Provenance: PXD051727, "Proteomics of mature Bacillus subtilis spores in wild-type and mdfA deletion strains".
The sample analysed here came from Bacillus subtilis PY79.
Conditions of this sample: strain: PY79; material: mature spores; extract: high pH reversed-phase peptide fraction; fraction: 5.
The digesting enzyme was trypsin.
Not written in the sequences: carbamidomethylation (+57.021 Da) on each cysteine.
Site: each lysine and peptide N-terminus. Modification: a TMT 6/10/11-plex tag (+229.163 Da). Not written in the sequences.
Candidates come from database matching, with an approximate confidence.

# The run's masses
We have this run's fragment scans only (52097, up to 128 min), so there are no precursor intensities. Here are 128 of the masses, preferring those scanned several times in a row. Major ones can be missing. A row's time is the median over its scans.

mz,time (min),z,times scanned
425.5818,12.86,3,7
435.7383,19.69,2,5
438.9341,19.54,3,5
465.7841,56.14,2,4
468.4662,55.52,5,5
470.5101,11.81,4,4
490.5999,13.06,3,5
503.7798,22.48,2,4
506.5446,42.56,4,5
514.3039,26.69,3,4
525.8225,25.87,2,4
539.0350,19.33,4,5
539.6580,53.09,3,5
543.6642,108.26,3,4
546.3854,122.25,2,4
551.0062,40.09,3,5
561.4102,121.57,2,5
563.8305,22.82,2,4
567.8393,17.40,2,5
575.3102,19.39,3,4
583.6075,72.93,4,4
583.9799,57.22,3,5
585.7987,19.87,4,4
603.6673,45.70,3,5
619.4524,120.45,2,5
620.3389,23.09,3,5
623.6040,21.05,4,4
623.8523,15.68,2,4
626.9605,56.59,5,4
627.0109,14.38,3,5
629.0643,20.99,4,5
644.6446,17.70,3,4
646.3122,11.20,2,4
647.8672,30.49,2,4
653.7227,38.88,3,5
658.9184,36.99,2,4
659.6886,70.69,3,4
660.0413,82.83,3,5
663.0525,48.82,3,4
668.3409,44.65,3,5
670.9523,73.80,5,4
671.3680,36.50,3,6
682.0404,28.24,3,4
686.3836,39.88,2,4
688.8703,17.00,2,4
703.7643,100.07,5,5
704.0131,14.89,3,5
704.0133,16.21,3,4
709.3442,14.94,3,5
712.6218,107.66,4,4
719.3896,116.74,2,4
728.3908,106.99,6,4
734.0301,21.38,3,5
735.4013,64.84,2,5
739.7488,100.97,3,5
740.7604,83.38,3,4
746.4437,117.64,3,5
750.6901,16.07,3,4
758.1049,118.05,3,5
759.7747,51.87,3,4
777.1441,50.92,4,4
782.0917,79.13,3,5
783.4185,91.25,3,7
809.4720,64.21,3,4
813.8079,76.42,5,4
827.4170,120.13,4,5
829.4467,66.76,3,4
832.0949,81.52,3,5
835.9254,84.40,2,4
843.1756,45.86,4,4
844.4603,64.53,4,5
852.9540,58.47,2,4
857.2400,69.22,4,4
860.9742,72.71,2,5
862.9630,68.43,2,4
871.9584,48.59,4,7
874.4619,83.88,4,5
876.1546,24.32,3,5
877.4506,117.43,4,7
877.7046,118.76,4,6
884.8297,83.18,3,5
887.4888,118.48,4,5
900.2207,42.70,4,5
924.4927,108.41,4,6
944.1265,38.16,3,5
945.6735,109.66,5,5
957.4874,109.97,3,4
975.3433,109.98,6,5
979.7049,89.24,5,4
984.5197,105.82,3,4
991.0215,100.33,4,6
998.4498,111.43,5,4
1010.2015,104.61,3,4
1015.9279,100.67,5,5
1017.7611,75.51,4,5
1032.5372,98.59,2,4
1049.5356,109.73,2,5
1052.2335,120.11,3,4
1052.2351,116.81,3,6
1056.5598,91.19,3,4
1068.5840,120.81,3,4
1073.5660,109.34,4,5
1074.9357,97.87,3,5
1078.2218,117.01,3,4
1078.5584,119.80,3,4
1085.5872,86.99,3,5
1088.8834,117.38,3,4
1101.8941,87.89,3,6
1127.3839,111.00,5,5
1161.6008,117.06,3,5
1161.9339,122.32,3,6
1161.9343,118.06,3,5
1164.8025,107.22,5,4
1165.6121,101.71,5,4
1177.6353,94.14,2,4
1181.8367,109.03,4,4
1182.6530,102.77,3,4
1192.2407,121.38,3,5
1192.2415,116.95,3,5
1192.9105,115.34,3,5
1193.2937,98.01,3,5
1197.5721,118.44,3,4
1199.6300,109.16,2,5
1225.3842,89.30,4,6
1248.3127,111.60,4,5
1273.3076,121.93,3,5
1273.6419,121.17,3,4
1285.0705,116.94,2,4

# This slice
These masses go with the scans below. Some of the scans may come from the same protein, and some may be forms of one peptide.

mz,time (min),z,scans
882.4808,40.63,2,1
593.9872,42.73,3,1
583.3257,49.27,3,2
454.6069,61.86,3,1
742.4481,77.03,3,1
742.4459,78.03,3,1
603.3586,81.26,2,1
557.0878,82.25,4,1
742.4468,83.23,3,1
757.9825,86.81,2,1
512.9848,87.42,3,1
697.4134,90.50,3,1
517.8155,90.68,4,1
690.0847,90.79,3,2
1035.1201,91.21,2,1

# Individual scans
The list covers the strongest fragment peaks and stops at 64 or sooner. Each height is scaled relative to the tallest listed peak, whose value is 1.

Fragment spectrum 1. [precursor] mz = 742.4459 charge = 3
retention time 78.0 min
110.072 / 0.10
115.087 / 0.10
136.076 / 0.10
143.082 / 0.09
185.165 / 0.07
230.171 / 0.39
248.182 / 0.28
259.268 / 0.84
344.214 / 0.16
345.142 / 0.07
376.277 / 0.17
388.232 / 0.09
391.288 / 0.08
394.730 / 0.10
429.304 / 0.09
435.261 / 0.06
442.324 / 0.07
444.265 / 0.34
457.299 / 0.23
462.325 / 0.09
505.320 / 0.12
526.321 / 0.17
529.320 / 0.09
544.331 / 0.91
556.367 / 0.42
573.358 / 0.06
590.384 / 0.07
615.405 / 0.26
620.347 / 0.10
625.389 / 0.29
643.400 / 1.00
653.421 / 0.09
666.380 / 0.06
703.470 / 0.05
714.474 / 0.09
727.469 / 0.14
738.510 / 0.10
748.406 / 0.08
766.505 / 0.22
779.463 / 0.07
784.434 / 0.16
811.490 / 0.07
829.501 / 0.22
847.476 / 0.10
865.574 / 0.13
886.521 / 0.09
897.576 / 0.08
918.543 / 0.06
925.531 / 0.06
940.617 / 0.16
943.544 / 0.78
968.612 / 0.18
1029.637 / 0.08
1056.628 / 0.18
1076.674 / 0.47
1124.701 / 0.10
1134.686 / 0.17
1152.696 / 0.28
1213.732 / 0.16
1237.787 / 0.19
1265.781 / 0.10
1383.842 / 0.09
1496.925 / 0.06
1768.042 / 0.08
Suggested sequence: RLLDLGAPSIIVQN[Deamidated]EK - 95%; alternatively RLLDLGAPSIIVQ[Deamidated]NEK - 5%
These differ only in where the modification sits.
Protein: DNA-directed RNA polymerase subunit beta' (rpoC, P37871)
Identified fragments (top candidate):
m/z 376.277: y1
m/z 505.320: y2
m/z 620.347: y3
m/z 748.406: y4
m/z 847.476: y5
m/z 727.469: b4
m/z 897.576: b6
m/z 968.612: b7
m/z 1152.696: b9
m/z 1265.781: b10
m/z 925.531: b15²⁺
m/z 1134.686: b9-H2O
m/z 940.617: a7
m/z 1124.701: a9
m/z 1237.787: a10
m/z 230.171: cleaved tag

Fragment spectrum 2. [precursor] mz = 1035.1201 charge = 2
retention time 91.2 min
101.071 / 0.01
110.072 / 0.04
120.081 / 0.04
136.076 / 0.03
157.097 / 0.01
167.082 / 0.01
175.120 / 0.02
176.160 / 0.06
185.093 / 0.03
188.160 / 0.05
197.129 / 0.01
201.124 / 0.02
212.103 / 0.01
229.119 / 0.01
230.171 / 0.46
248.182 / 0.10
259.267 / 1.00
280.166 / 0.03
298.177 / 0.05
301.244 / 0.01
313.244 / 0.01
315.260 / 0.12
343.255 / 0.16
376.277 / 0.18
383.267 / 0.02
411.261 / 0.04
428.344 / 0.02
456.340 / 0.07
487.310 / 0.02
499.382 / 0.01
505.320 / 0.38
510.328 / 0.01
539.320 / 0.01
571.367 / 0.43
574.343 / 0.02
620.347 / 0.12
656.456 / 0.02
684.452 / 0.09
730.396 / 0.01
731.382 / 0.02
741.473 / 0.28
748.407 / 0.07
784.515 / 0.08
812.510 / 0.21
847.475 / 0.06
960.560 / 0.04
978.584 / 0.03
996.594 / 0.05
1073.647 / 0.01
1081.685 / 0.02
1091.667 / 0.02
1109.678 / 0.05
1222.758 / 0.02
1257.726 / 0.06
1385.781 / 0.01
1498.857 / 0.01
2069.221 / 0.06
Compared with scan 1, the neutral mass is about 156.09 Da lighter. Recurring here: scan 1's y1, y2, y3, y4 and y5. Shifted by that mass: scan 1's b4 to 571.367 (b3 here), b6 to 741.473 (b5 here), b7 to 812.510 (b6 here), b9 to 996.594 (b8 here), b10 to 1109.678 (b9 here).
Suggested sequence: LLDLGAPSIIVQN[Deamidated]EK - 99%
Protein: DNA-directed RNA polymerase subunit beta' (rpoC, P37871)
Identified fragments:
m/z 376.277: y1
m/z 505.320: y2
m/z 620.347: y3
m/z 748.407: y4
m/z 847.475: y5
m/z 960.560: y6
m/z 1073.647: y7
m/z 1257.726: y9
m/z 1385.781: y11
m/z 343.255: b1
m/z 456.340: b2
m/z 571.367: b3
m/z 684.452: b4
m/z 741.473: b5
m/z 812.510: b6
m/z 996.594: b8
m/z 1109.678: b9
m/z 1222.758: b10
m/z 487.310: y2-H2O
m/z 730.396: y4-H2O
m/z 731.382: y4-NH3
m/z 978.584: b8-H2O
m/z 1091.667: b9-H2O
m/z 315.260: a1
m/z 428.344: a2
m/z 656.456: a4
m/z 784.515: a6
m/z 1081.685: a9
m/z 2069.221: prec
m/z 157.097: internal PS-CO
m/z 167.082: internal PS-H2O
m/z 185.093: internal PS
m/z 201.124: internal SI
m/z 229.119: internal LD
m/z 280.166: internal PSI-H2O
m/z 298.177: internal PSI
m/z 411.261: internal PSII
m/z 510.328: internal PSIIV
m/z 101.071: imm. Q
m/z 230.171: cleaved tag

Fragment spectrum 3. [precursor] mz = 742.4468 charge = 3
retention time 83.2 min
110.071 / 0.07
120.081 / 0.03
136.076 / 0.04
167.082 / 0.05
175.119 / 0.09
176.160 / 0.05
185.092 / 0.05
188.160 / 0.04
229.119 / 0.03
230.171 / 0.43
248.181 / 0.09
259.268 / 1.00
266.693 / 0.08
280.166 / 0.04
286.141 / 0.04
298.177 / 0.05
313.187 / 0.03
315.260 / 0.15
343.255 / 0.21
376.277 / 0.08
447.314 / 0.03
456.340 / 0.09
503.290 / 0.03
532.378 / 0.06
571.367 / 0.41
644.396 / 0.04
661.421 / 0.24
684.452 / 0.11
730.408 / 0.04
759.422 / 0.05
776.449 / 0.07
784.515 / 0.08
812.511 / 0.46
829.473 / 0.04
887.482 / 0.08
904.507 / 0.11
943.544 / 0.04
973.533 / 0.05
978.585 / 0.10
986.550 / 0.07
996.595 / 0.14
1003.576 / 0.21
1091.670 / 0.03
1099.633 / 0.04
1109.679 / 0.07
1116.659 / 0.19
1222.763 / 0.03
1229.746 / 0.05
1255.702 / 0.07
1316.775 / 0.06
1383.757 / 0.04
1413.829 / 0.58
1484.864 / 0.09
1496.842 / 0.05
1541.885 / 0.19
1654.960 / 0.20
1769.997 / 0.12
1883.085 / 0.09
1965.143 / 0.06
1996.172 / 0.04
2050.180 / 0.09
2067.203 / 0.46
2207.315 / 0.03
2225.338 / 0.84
Relative to scan 2, the neutral mass is about 156.09 Da heavier. The peaks in common include scan 2's b1, b2, b3, b4, b6, b8, b9 and b10. Shifted by that mass: scan 2's y1 to 532.378 (y2 here), y2 to 661.421 (y3 here), y3 to 776.449 (y4 here), y4 to 904.507 (y5 here), y5 to 1003.576 (y6 here).
Suggested sequence: LLDLGAPSIIVQN[Deamidated]EKR - 99%
Protein: DNA-directed RNA polymerase subunit beta' (rpoC, P37871)
Identified fragments:
m/z 175.119: y1
m/z 532.378: y2
m/z 266.693: y2²⁺
m/z 661.421: y3
m/z 776.449: y4
m/z 904.507: y5
m/z 1003.576: y6
m/z 1116.659: y7
m/z 1229.746: y8
m/z 1316.775: y9
m/z 1413.829: y10
m/z 1484.864: y11
m/z 1541.885: y12
m/z 1654.960: y13
m/z 1769.997: y14
m/z 1883.085: y15
m/z 343.255: b1
m/z 456.340: b2
m/z 571.367: b3
m/z 684.452: b4
m/z 812.511: b6
m/z 996.595: b8
m/z 1109.679: b9
m/z 1222.763: b10
m/z 644.396: y3-NH3
m/z 759.422: y4-NH3
m/z 887.482: y5-NH3
m/z 986.550: y6-NH3
m/z 1099.633: y7-NH3
m/z 978.585: b8-H2O
m/z 1091.670: b9-H2O
m/z 315.260: a1
m/z 784.515: a6
m/z 2225.338: prec
m/z 167.082: internal PS-H2O
m/z 185.092: internal PS
m/z 229.119: internal LD
m/z 280.166: internal PSI-H2O
m/z 286.141: internal DLG
m/z 298.177: internal PSI
m/z 230.171: cleaved tag

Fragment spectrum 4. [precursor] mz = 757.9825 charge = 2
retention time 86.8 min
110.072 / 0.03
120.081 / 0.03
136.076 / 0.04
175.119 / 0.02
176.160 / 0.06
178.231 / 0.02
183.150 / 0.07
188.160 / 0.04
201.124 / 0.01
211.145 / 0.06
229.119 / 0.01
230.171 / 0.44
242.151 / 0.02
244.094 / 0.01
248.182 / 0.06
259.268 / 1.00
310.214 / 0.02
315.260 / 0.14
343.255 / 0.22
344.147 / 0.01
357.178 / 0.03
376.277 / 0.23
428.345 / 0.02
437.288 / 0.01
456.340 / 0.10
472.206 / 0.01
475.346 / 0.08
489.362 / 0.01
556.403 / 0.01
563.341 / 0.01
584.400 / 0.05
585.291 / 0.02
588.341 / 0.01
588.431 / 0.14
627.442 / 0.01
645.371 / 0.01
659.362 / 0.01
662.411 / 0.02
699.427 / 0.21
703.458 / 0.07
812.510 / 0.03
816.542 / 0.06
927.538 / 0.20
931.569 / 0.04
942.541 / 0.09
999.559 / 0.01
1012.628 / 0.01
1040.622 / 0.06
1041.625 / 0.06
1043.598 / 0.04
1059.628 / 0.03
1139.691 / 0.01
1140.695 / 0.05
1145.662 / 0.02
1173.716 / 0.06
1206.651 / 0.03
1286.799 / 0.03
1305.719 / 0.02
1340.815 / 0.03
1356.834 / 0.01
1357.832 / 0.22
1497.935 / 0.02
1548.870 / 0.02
Suggested sequence: LLQDIDLVK - 99%
Protein: DNA-directed RNA polymerase subunit beta' (rpoC, P37871)
Identified fragments:
m/z 376.277: y1
m/z 475.346: y2
m/z 588.431: y3
m/z 703.458: y4
m/z 816.542: y5
m/z 931.569: y6
m/z 1059.628: y7
m/z 343.255: b1
m/z 456.340: b2
m/z 584.400: b3
m/z 699.427: b4
m/z 812.510: b5
m/z 927.538: b6
m/z 1040.622: b7
m/z 1139.691: b8
m/z 1041.625: y7-H2O
m/z 315.260: a1
m/z 428.345: a2
m/z 556.403: a3
m/z 1012.628: a7
m/z 344.147: internal DID
m/z 357.178: internal LQD
m/z 472.206: internal QDID
m/z 230.171: cleaved tag

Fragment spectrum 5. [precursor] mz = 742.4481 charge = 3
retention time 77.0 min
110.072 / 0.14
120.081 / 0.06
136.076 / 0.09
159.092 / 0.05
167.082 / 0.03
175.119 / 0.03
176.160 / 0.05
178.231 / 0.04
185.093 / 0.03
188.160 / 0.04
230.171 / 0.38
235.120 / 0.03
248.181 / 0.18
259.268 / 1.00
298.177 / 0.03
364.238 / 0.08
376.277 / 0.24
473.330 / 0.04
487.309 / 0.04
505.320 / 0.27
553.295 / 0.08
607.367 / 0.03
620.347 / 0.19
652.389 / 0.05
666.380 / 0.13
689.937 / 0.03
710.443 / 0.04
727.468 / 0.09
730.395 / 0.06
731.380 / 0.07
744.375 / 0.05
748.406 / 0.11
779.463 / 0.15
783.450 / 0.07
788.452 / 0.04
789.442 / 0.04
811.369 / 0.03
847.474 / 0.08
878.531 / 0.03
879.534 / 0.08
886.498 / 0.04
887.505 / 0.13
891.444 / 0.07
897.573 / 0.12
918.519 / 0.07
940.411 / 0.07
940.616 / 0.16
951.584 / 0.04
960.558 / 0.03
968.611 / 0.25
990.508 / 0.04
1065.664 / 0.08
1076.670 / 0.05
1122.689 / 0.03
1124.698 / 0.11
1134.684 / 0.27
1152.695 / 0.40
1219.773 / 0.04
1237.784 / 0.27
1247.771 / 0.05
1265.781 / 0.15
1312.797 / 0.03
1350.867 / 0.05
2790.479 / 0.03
Same precursor as scan 1. Recurring here: that scan's b7, b9, b10, y1, y2, y3, y4 and y5.
Suggested sequence: RLLDLGAPSIIVQN[Deamidated]EK - 99%
Protein: DNA-directed RNA polymerase subunit beta' (rpoC, P37871)
Identified fragments:
m/z 376.277: y1
m/z 505.320: y2
m/z 620.347: y3
m/z 748.406: y4
m/z 847.474: y5
m/z 960.558: y6
m/z 727.468: b4
m/z 364.238: b4²⁺
m/z 897.573: b6
m/z 968.611: b7
m/z 1065.664: b8
m/z 1152.695: b9
m/z 1265.781: b10
m/z 689.937: b11²⁺
m/z 487.309: y2-H2O
m/z 730.395: y4-H2O
m/z 731.380: y4-NH3
m/z 710.443: b4-NH3
m/z 951.584: b7-NH3
m/z 1134.684: b9-H2O
m/z 1247.771: b10-H2O
m/z 940.616: a7
m/z 1124.698: a9
m/z 1237.784: a10
m/z 298.177: internal PSI
m/z 230.171: cleaved tag

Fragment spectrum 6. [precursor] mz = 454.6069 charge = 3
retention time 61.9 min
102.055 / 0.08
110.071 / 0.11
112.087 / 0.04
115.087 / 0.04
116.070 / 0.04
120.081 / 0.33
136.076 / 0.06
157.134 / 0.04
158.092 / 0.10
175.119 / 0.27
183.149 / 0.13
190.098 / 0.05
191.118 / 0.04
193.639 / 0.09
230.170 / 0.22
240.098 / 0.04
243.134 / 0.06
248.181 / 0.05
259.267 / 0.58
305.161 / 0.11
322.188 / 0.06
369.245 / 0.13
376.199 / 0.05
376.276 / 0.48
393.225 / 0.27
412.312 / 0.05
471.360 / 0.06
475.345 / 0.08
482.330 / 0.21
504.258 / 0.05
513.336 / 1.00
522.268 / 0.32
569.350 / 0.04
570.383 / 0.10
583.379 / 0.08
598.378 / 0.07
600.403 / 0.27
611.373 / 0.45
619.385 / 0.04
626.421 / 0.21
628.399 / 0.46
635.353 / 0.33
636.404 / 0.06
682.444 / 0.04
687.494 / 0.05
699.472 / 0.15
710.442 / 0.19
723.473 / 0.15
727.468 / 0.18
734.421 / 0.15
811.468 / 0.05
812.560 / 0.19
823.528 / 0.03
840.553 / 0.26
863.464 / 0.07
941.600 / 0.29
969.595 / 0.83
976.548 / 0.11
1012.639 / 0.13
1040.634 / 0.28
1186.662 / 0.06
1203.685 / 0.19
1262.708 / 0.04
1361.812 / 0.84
Suggested sequence: RLEVLEAFR - 99%
Protein: DNA-directed RNA polymerase subunit beta' (rpoC, P37871)
Identified fragments:
m/z 175.119: y1
m/z 322.188: y2
m/z 393.225: y3
m/z 522.268: y4
m/z 635.353: y5
m/z 734.421: y6
m/z 863.464: y7
m/z 976.548: y8
m/z 193.639: b1²⁺
m/z 628.399: b3
m/z 727.468: b4
m/z 840.553: b5
m/z 969.595: b6
m/z 1040.634: b7
m/z 158.092: y1-NH3
m/z 305.161: y2-NH3
m/z 376.199: y3-NH3
m/z 504.258: y4-H2O
m/z 482.330: b2-NH3
m/z 611.373: b3-NH3
m/z 710.442: b4-NH3
m/z 823.528: b5-NH3
m/z 471.360: a2
m/z 600.403: a3
m/z 699.472: a4
m/z 812.560: a5
m/z 941.600: a6
m/z 1012.639: a7
m/z 1361.812: prec
m/z 243.134: internal LE
m/z 102.055: imm. E
m/z 112.087: imm. R-NH3
m/z 120.081: imm. F
m/z 230.170: cleaved tag

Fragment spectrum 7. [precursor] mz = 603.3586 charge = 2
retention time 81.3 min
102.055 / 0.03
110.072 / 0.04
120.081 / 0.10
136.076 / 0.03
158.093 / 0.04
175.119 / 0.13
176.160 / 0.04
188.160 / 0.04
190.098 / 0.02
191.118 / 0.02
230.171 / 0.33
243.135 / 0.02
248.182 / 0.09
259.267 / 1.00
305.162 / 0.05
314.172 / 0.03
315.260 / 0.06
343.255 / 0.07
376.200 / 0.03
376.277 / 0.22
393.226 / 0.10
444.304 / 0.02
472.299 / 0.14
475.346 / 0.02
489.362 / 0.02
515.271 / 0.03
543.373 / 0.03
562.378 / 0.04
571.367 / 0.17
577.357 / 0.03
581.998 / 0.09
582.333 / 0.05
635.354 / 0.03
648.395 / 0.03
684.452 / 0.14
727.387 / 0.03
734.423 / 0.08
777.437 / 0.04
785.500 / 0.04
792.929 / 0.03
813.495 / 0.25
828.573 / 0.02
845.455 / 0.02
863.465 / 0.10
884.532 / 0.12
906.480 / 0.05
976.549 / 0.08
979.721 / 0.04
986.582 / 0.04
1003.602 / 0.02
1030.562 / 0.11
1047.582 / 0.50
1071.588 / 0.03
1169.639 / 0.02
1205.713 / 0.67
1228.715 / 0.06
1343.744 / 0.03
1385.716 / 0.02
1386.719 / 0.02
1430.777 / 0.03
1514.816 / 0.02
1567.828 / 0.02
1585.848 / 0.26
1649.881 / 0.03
Compared with scan 6, the neutral mass is about 156.10 Da lighter. Recurring here: scan 6's y1, y3, y5, y6 and y7. Shifted by that mass: scan 6's b3 to 472.299 (b2 here), b4 to 571.367 (b3 here), b5 to 684.452 (b4 here), b6 to 813.495 (b5 here), b7 to 884.532 (b6 here).
Suggested sequence: LEVLEAFR - 99%
Protein: DNA-directed RNA polymerase subunit beta' (rpoC, P37871)
Identified fragments:
m/z 175.119: y1
m/z 393.226: y3
m/z 635.354: y5
m/z 734.423: y6
m/z 863.465: y7
m/z 343.255: b1
m/z 472.299: b2
m/z 571.367: b3
m/z 684.452: b4
m/z 813.495: b5
m/z 884.532: b6
m/z 158.093: y1-NH3
m/z 305.162: y2-NH3
m/z 376.200: y3-NH3
m/z 845.455: y7-H2O
m/z 315.260: a1
m/z 444.304: a2
m/z 543.373: a3
m/z 785.500: a5
m/z 1205.713: prec
m/z 314.172: internal LEA
m/z 102.055: imm. E
m/z 120.081: imm. F
m/z 230.171: cleaved tag

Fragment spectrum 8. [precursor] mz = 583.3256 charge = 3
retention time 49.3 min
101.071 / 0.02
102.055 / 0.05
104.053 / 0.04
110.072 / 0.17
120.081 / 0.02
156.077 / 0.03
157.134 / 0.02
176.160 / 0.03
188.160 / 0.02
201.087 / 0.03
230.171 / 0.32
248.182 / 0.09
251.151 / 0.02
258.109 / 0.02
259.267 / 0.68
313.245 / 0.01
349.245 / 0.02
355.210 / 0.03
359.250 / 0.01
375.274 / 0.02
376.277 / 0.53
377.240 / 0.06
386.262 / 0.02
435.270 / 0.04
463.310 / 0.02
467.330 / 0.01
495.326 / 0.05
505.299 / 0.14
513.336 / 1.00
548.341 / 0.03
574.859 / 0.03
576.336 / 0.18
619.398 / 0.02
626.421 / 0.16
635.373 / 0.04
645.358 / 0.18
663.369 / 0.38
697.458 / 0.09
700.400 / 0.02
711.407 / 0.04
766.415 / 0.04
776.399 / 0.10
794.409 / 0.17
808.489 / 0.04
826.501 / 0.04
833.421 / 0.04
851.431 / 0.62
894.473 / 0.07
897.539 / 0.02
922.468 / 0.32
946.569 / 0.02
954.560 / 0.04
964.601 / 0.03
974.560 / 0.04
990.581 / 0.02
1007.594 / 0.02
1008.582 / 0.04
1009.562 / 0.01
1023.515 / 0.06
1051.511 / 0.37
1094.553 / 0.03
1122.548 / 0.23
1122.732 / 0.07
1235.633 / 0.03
Suggested sequence: FQASMGAEAIHK - 99%
Protein: DNA-directed RNA polymerase subunit beta' (rpoC, P37871)
Identified fragments:
m/z 376.277: y1
m/z 513.336: y2
m/z 626.421: y3
m/z 697.458: y4
m/z 826.501: y5
m/z 897.539: y6
m/z 954.560: y7
m/z 377.240: b1
m/z 505.299: b2
m/z 576.336: b3
m/z 663.369: b4
m/z 794.409: b5
m/z 851.431: b6
m/z 922.468: b7
m/z 1051.511: b8
m/z 1122.548: b9
m/z 1235.633: b10
m/z 359.250: y1-NH3
m/z 495.326: y2-H2O
m/z 808.489: y5-H2O
m/z 645.358: b4-H2O
m/z 776.399: b5-H2O
m/z 833.421: b6-H2O
m/z 349.245: a1
m/z 548.341: a3
m/z 635.373: a4
m/z 766.415: a5
m/z 894.473: a7
m/z 1023.515: a8
m/z 1094.553: a9
m/z 201.087: internal AE
m/z 251.151: internal IH
m/z 258.109: internal GAE
m/z 101.071: imm. Q
m/z 102.055: imm. E
m/z 104.053: imm. M
m/z 110.072: imm. H
m/z 120.081: imm. F
m/z 230.171: cleaved tag

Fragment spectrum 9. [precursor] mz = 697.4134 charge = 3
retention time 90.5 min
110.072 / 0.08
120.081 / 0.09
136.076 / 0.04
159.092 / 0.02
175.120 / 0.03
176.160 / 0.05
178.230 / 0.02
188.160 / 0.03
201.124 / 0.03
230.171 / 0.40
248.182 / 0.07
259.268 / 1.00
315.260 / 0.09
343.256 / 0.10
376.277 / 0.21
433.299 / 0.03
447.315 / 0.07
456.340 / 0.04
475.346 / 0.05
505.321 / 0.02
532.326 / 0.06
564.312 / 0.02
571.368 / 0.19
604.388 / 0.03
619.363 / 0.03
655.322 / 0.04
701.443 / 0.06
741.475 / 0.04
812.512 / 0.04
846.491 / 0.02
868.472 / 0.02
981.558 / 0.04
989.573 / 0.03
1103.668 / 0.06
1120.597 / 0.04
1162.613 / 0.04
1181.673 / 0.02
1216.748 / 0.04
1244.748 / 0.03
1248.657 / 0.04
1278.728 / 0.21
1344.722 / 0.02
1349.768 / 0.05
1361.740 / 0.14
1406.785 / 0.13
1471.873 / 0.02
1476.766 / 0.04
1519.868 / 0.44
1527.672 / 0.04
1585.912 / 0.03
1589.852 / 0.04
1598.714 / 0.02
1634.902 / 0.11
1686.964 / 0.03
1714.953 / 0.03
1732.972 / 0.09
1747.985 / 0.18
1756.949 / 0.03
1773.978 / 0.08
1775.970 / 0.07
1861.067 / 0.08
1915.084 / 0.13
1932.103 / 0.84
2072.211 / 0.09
Suggested sequence: unknown

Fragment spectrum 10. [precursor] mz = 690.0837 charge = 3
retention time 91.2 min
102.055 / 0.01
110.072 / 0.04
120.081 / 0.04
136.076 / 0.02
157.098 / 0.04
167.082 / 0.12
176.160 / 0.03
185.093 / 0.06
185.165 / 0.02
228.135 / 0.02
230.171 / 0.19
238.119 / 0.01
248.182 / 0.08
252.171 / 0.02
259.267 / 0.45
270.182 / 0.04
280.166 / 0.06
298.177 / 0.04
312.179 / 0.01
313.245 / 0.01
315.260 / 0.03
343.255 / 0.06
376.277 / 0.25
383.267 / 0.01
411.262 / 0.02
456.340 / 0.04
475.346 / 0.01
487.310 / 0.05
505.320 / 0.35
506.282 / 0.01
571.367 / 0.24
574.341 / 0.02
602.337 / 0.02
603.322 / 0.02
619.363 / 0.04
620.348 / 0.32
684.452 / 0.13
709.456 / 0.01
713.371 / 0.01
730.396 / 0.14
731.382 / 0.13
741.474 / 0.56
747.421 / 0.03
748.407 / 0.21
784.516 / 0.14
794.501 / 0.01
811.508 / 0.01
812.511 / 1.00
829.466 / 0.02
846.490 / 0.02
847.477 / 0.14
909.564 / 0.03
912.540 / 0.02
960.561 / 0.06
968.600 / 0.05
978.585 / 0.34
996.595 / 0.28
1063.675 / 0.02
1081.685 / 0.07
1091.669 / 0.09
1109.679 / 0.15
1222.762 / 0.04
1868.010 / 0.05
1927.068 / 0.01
Compared with scan 2, the neutral mass is about 1.00 Da lighter. Recurring here: scan 2's b4, b5, b6, b8, b9, b10, y1 and y2. Moved by the same mass: that scan's y3 to 619.363, y4 to 747.421, y5 to 846.490.
Suggested sequence: LLDLGAPSIIVQNEK - 99%
Protein: DNA-directed RNA polymerase subunit beta' (rpoC, P37871)
Identified fragments:
m/z 376.277: y1
m/z 505.320: y2
m/z 619.363: y3
m/z 747.421: y4
m/z 846.490: y5
m/z 343.255: b1
m/z 456.340: b2
m/z 571.367: b3
m/z 684.452: b4
m/z 741.474: b5
m/z 812.511: b6
m/z 909.564: b7
m/z 996.595: b8
m/z 1109.679: b9
m/z 1222.762: b10
m/z 487.310: y2-H2O
m/z 602.337: y3-NH3
m/z 730.396: y4-NH3
m/z 829.466: y5-NH3
m/z 794.501: b6-H2O
m/z 978.585: b8-H2O
m/z 1091.669: b9-H2O
m/z 315.260: a1
m/z 784.516: a6
m/z 968.600: a8
m/z 1081.685: a9
m/z 157.098: internal PS-CO
m/z 167.082: internal PS-H2O
m/z 185.093: internal PS
m/z 228.135: internal VQ
m/z 280.166: internal PSI-H2O
m/z 298.177: internal PSI
m/z 411.262: internal PSII
m/z 102.055: imm. E
m/z 230.171: cleaved tag

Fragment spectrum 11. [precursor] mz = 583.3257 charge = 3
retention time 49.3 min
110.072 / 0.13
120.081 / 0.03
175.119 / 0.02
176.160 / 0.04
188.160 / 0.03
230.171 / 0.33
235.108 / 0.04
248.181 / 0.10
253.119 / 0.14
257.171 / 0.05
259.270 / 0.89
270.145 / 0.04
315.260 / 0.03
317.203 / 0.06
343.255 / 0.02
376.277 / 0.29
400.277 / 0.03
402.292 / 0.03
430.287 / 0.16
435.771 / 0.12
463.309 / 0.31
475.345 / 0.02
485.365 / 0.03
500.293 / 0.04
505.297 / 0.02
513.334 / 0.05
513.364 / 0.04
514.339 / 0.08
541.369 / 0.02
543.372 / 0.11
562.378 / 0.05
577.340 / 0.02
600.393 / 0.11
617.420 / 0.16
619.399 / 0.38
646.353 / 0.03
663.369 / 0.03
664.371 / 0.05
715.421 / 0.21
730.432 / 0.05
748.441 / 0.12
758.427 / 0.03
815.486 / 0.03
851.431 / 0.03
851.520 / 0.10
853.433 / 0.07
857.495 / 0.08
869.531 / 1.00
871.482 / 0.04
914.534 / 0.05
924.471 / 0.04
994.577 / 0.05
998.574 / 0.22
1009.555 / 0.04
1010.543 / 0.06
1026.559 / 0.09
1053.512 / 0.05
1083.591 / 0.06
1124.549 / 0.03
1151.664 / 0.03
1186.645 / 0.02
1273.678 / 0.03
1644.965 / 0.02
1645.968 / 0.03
The same precursor as scan 8 and at about the same time. Shared peaks include scan 8's b2, b4, b6, y1 and y2.
Suggested sequence: FQASMGAEAIHK - 90%
Protein: DNA-directed RNA polymerase subunit beta' (rpoC, P37871)
Identified fragments:
m/z 376.277: y1
m/z 513.334: y2
m/z 257.171: y2²⁺
m/z 505.297: b2
m/z 663.369: b4
m/z 851.431: b6
m/z 110.072: imm. H
m/z 120.081: imm. F
m/z 230.171: cleaved tag

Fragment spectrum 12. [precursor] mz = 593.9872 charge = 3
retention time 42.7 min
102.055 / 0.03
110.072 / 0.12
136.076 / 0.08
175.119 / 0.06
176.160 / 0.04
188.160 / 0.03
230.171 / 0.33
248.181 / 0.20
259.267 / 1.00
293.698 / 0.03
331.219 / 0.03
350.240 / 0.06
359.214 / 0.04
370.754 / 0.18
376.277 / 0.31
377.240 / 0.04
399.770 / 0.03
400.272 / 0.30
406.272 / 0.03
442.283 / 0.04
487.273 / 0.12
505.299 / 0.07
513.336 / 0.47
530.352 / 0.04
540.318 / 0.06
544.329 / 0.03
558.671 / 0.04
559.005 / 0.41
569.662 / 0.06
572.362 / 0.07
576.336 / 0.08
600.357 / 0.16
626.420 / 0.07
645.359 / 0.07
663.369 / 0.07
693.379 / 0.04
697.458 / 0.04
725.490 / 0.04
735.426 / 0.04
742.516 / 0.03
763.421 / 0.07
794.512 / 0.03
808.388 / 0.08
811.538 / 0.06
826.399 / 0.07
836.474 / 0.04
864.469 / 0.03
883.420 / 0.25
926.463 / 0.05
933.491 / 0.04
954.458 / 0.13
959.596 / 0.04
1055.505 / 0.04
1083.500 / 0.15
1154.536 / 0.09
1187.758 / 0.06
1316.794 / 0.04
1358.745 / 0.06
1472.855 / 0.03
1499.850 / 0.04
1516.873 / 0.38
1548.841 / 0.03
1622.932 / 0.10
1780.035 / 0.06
Relative to scan 11, the neutral mass is about 31.98 Da heavier. Shared peaks include that scan's b2, b4, y1 and y2. Moved by the same mass: that scan's b6 to 883.420.
Suggested sequence: FQASM[Dioxidation]GAEAIHK - 90%
Protein: DNA-directed RNA polymerase subunit beta' (rpoC, P37871)
Identified fragments:
m/z 376.277: y1
m/z 513.336: y2
m/z 626.420: y3
m/z 697.458: y4
m/z 377.240: b1
m/z 505.299: b2
m/z 576.336: b3
m/z 663.369: b4
m/z 826.399: b5
m/z 883.420: b6
m/z 954.458: b7
m/z 1083.500: b8
m/z 1154.536: b9
m/z 645.359: b4-H2O
m/z 808.388: b5-H2O
m/z 926.463: a7
m/z 1055.505: a8
m/z 102.055: imm. E
m/z 110.072: imm. H
m/z 230.171: cleaved tag

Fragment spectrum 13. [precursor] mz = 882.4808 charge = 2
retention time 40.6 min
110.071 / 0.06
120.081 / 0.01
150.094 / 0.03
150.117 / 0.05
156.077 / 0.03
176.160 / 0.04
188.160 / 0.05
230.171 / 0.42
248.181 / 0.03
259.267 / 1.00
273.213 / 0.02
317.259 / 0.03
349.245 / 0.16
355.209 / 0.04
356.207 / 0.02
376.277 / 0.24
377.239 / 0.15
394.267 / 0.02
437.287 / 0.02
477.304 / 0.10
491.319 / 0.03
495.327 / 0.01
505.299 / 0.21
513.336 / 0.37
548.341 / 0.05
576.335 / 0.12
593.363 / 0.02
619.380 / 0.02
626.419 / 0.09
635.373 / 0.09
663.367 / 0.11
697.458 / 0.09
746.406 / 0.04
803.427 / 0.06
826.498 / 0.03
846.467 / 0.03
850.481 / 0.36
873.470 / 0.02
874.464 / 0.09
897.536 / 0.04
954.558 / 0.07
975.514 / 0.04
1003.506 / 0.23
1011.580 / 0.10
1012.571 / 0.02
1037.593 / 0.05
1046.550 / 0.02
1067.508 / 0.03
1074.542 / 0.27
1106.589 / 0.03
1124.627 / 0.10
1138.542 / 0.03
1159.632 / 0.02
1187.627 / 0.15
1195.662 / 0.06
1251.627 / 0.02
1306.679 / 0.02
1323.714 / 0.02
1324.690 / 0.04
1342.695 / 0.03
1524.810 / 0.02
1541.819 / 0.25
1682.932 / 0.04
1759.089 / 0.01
Compared with scan 11, the neutral mass is about 15.99 Da heavier. Shared peaks include that scan's b2, b4, y1 and y2.
Suggested sequence: FQASM[Oxidation]GAEAIHK - 99%
Protein: DNA-directed RNA polymerase subunit beta' (rpoC, P37871)
Identified fragments:
m/z 376.277: y1
m/z 513.336: y2
m/z 626.419: y3
m/z 697.458: y4
m/z 826.498: y5
m/z 897.536: y6
m/z 954.558: y7
m/z 377.239: b1
m/z 505.299: b2
m/z 576.335: b3
m/z 663.367: b4
m/z 1067.508: b8
m/z 1138.542: b9
m/z 1251.627: b10
m/z 495.327: y2-H2O
m/z 1037.593: y8-CH4SO
m/z 1124.627: y9-CH4SO
m/z 1195.662: y10-CH4SO
m/z 746.406: b5-CH4SO
m/z 803.427: b6-CH4SO
m/z 874.464: b7-CH4SO
m/z 1003.506: b8-CH4SO
m/z 1074.542: b9-CH4SO
m/z 1187.627: b10-CH4SO
m/z 1324.690: b11-CH4SO
m/z 349.245: a1
m/z 477.304: a2
m/z 548.341: a3
m/z 635.373: a4
m/z 850.481: prec-CH4SO²⁺
m/z 873.470: prec-H2O²⁺
m/z 110.071: imm. H
m/z 120.081: imm. F
m/z 230.171: cleaved tag

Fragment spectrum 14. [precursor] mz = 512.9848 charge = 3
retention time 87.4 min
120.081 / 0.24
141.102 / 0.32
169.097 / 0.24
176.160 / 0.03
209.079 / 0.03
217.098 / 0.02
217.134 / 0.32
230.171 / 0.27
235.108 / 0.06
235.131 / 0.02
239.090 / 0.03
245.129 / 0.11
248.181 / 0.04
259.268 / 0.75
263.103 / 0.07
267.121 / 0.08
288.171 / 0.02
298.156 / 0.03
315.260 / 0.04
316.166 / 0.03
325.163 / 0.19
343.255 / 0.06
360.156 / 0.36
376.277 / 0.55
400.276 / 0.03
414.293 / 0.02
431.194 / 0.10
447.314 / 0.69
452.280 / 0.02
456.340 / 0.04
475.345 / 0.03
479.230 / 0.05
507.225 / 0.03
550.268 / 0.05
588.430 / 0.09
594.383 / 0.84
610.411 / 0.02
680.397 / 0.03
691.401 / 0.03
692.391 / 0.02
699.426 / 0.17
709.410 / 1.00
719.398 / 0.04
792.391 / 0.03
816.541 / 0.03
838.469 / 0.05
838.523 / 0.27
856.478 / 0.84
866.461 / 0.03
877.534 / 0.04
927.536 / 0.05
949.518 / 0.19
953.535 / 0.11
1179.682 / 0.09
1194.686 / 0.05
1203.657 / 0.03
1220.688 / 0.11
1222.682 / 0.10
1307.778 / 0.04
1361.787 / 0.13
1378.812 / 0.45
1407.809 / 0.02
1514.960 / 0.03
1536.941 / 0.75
Compared with scan 4, the neutral mass is about 21.98 Da heavier. Shared peaks include that scan's b1, b2, b4, y1, y2 and y3. Moved by the same mass: that scan's b6 to 949.518, y5 to 838.523.
Suggested sequence: LLQDIDLVK plus a sodium ion in place of a proton (+21.982 Da), site not determined - 90%
Protein: DNA-directed RNA polymerase subunit beta' (rpoC, P37871)
Identified fragments:
m/z 376.277: y1
m/z 475.345: y2
m/z 588.430: y3
m/z 838.523: y5
m/z 1194.686: y8
m/z 343.255: b1
m/z 456.340: b2
m/z 699.426: b4
m/z 949.518: b6
m/z 315.260: a1
m/z 1536.941: prec
m/z 230.171: cleaved tag

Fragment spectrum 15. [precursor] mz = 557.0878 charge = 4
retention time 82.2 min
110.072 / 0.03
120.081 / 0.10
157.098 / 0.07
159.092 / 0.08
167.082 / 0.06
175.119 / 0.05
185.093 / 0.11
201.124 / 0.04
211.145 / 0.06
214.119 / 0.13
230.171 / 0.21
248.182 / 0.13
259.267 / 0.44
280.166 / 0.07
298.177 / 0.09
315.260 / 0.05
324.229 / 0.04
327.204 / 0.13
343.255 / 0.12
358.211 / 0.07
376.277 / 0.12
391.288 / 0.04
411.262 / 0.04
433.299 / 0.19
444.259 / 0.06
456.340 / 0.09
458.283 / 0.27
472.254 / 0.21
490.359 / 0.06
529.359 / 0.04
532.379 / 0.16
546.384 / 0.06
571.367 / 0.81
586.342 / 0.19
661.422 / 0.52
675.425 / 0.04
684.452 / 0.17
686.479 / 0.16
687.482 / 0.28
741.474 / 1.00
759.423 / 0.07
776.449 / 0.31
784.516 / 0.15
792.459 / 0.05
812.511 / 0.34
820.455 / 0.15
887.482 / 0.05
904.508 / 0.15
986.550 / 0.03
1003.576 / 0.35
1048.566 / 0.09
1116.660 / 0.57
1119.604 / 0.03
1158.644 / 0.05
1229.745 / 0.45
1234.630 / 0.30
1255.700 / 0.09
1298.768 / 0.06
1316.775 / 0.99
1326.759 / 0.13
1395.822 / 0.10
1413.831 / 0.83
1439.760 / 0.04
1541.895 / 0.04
The same neutral mass as scan 3, at another charge. Recurring here: scan 3's y4, y5, y6, y7, y8, y9, y10 and y12.
Suggested sequence: LLDLGAPSIIVQN[Deamidated]EKR - 99%
Protein: DNA-directed RNA polymerase subunit beta' (rpoC, P37871)
Identified fragments:
m/z 175.119: y1
m/z 532.379: y2
m/z 661.422: y3
m/z 776.449: y4
m/z 904.508: y5
m/z 1003.576: y6
m/z 1116.660: y7
m/z 1229.745: y8
m/z 1316.775: y9
m/z 1413.831: y10
m/z 1541.895: y12
m/z 343.255: b1
m/z 456.340: b2
m/z 571.367: b3
m/z 684.452: b4
m/z 741.474: b5
m/z 812.511: b6
m/z 759.423: y4-NH3
m/z 887.482: y5-NH3
m/z 986.550: y6-NH3
m/z 1298.768: y9-H2O
m/z 1395.822: y10-H2O
m/z 315.260: a1
m/z 784.516: a6
m/z 157.098: internal PS-CO
m/z 167.082: internal PS-H2O
m/z 185.093: internal PS
m/z 201.124: internal SI
m/z 280.166: internal PSI-H2O
m/z 298.177: internal PSI
m/z 411.262: internal PSII
m/z 230.171: cleaved tag

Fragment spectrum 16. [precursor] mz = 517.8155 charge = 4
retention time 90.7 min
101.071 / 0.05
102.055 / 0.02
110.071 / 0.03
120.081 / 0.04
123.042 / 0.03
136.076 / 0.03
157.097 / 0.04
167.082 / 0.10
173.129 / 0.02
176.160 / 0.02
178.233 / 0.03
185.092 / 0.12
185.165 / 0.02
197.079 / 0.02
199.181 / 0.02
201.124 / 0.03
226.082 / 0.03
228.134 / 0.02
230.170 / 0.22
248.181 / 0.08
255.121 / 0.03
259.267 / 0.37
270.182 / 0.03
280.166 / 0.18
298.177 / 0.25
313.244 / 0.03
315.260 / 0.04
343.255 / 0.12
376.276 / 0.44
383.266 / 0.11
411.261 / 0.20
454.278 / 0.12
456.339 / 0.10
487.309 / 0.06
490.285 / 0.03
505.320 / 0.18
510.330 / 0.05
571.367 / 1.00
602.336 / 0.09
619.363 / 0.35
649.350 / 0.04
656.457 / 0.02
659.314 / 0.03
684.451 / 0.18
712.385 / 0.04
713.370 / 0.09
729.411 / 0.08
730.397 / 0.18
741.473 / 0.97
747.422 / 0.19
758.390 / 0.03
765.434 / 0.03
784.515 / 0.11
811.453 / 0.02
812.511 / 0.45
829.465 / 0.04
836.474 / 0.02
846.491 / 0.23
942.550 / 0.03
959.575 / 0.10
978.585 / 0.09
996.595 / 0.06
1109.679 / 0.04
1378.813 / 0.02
Same neutral mass as scan 10, at another charge and at about the same time. Shared peaks include scan 10's b6, b8, b9, y1, y2, y3, y4 and y5.
Suggested sequence: LLDLGAPSIIVQNEK - 99%
Protein: DNA-directed RNA polymerase subunit beta' (rpoC, P37871)
Identified fragments:
m/z 376.276: y1
m/z 505.320: y2
m/z 619.363: y3
m/z 747.422: y4
m/z 846.491: y5
m/z 959.575: y6
m/z 343.255: b1
m/z 456.339: b2
m/z 571.367: b3
m/z 684.451: b4
m/z 741.473: b5
m/z 812.511: b6
m/z 996.595: b8
m/z 1109.679: b9
m/z 487.309: y2-H2O
m/z 602.336: y3-NH3
m/z 729.411: y4-H2O
m/z 730.397: y4-NH3
m/z 829.465: y5-NH3
m/z 942.550: y6-NH3
m/z 978.585: b8-H2O
m/z 315.260: a1
m/z 656.457: a4
m/z 784.515: a6
m/z 157.097: internal PS-CO
m/z 167.082: internal PS-H2O
m/z 173.129: internal SI-CO
m/z 185.092: internal PS
m/z 201.124: internal SI
m/z 228.134: internal VQ
m/z 280.166: internal PSI-H2O
m/z 298.177: internal PSI
m/z 411.261: internal PSII
m/z 510.330: internal PSIIV
m/z 101.071: imm. Q
m/z 102.055: imm. E
m/z 230.170: cleaved tag

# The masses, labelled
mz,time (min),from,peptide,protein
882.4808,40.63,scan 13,FQASM[Oxidation]GAEAIHK,rpoC
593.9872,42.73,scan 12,FQASM[Dioxidation]GAEAIHK,rpoC
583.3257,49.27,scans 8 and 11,FQASMGAEAIHK,rpoC
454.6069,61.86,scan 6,RLEVLEAFR,rpoC
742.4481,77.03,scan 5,RLLDLGAPSIIVQN[Deamidated]EK,rpoC
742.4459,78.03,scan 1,RLLDLGAPSIIVQN[Deamidated]EK (site uncertain),rpoC
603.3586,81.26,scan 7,LEVLEAFR,rpoC
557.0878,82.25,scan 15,LLDLGAPSIIVQN[Deamidated]EKR,rpoC
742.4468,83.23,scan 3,LLDLGAPSIIVQN[Deamidated]EKR,rpoC
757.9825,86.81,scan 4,LLQDIDLVK,rpoC
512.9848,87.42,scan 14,LLQDIDLVK with a sodium ion in place of a proton (+21.982 Da) (unlocalised),rpoC
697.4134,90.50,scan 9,unlabelled,-
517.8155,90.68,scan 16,LLDLGAPSIIVQNEK,rpoC
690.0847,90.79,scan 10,LLDLGAPSIIVQNEK,rpoC
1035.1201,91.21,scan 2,LLDLGAPSIIVQN[Deamidated]EK,rpoC

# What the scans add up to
- Scans 1, 2, 3, 4, 5, 6, 7, 8, 10, 11, 12, 13, 14, 15 and 16: 7 peptides of DNA-directed RNA polymerase subunit beta' (rpoC, P37871). These scans cover residues 166-186, 209-217 and 270-286 of its 1199 residues.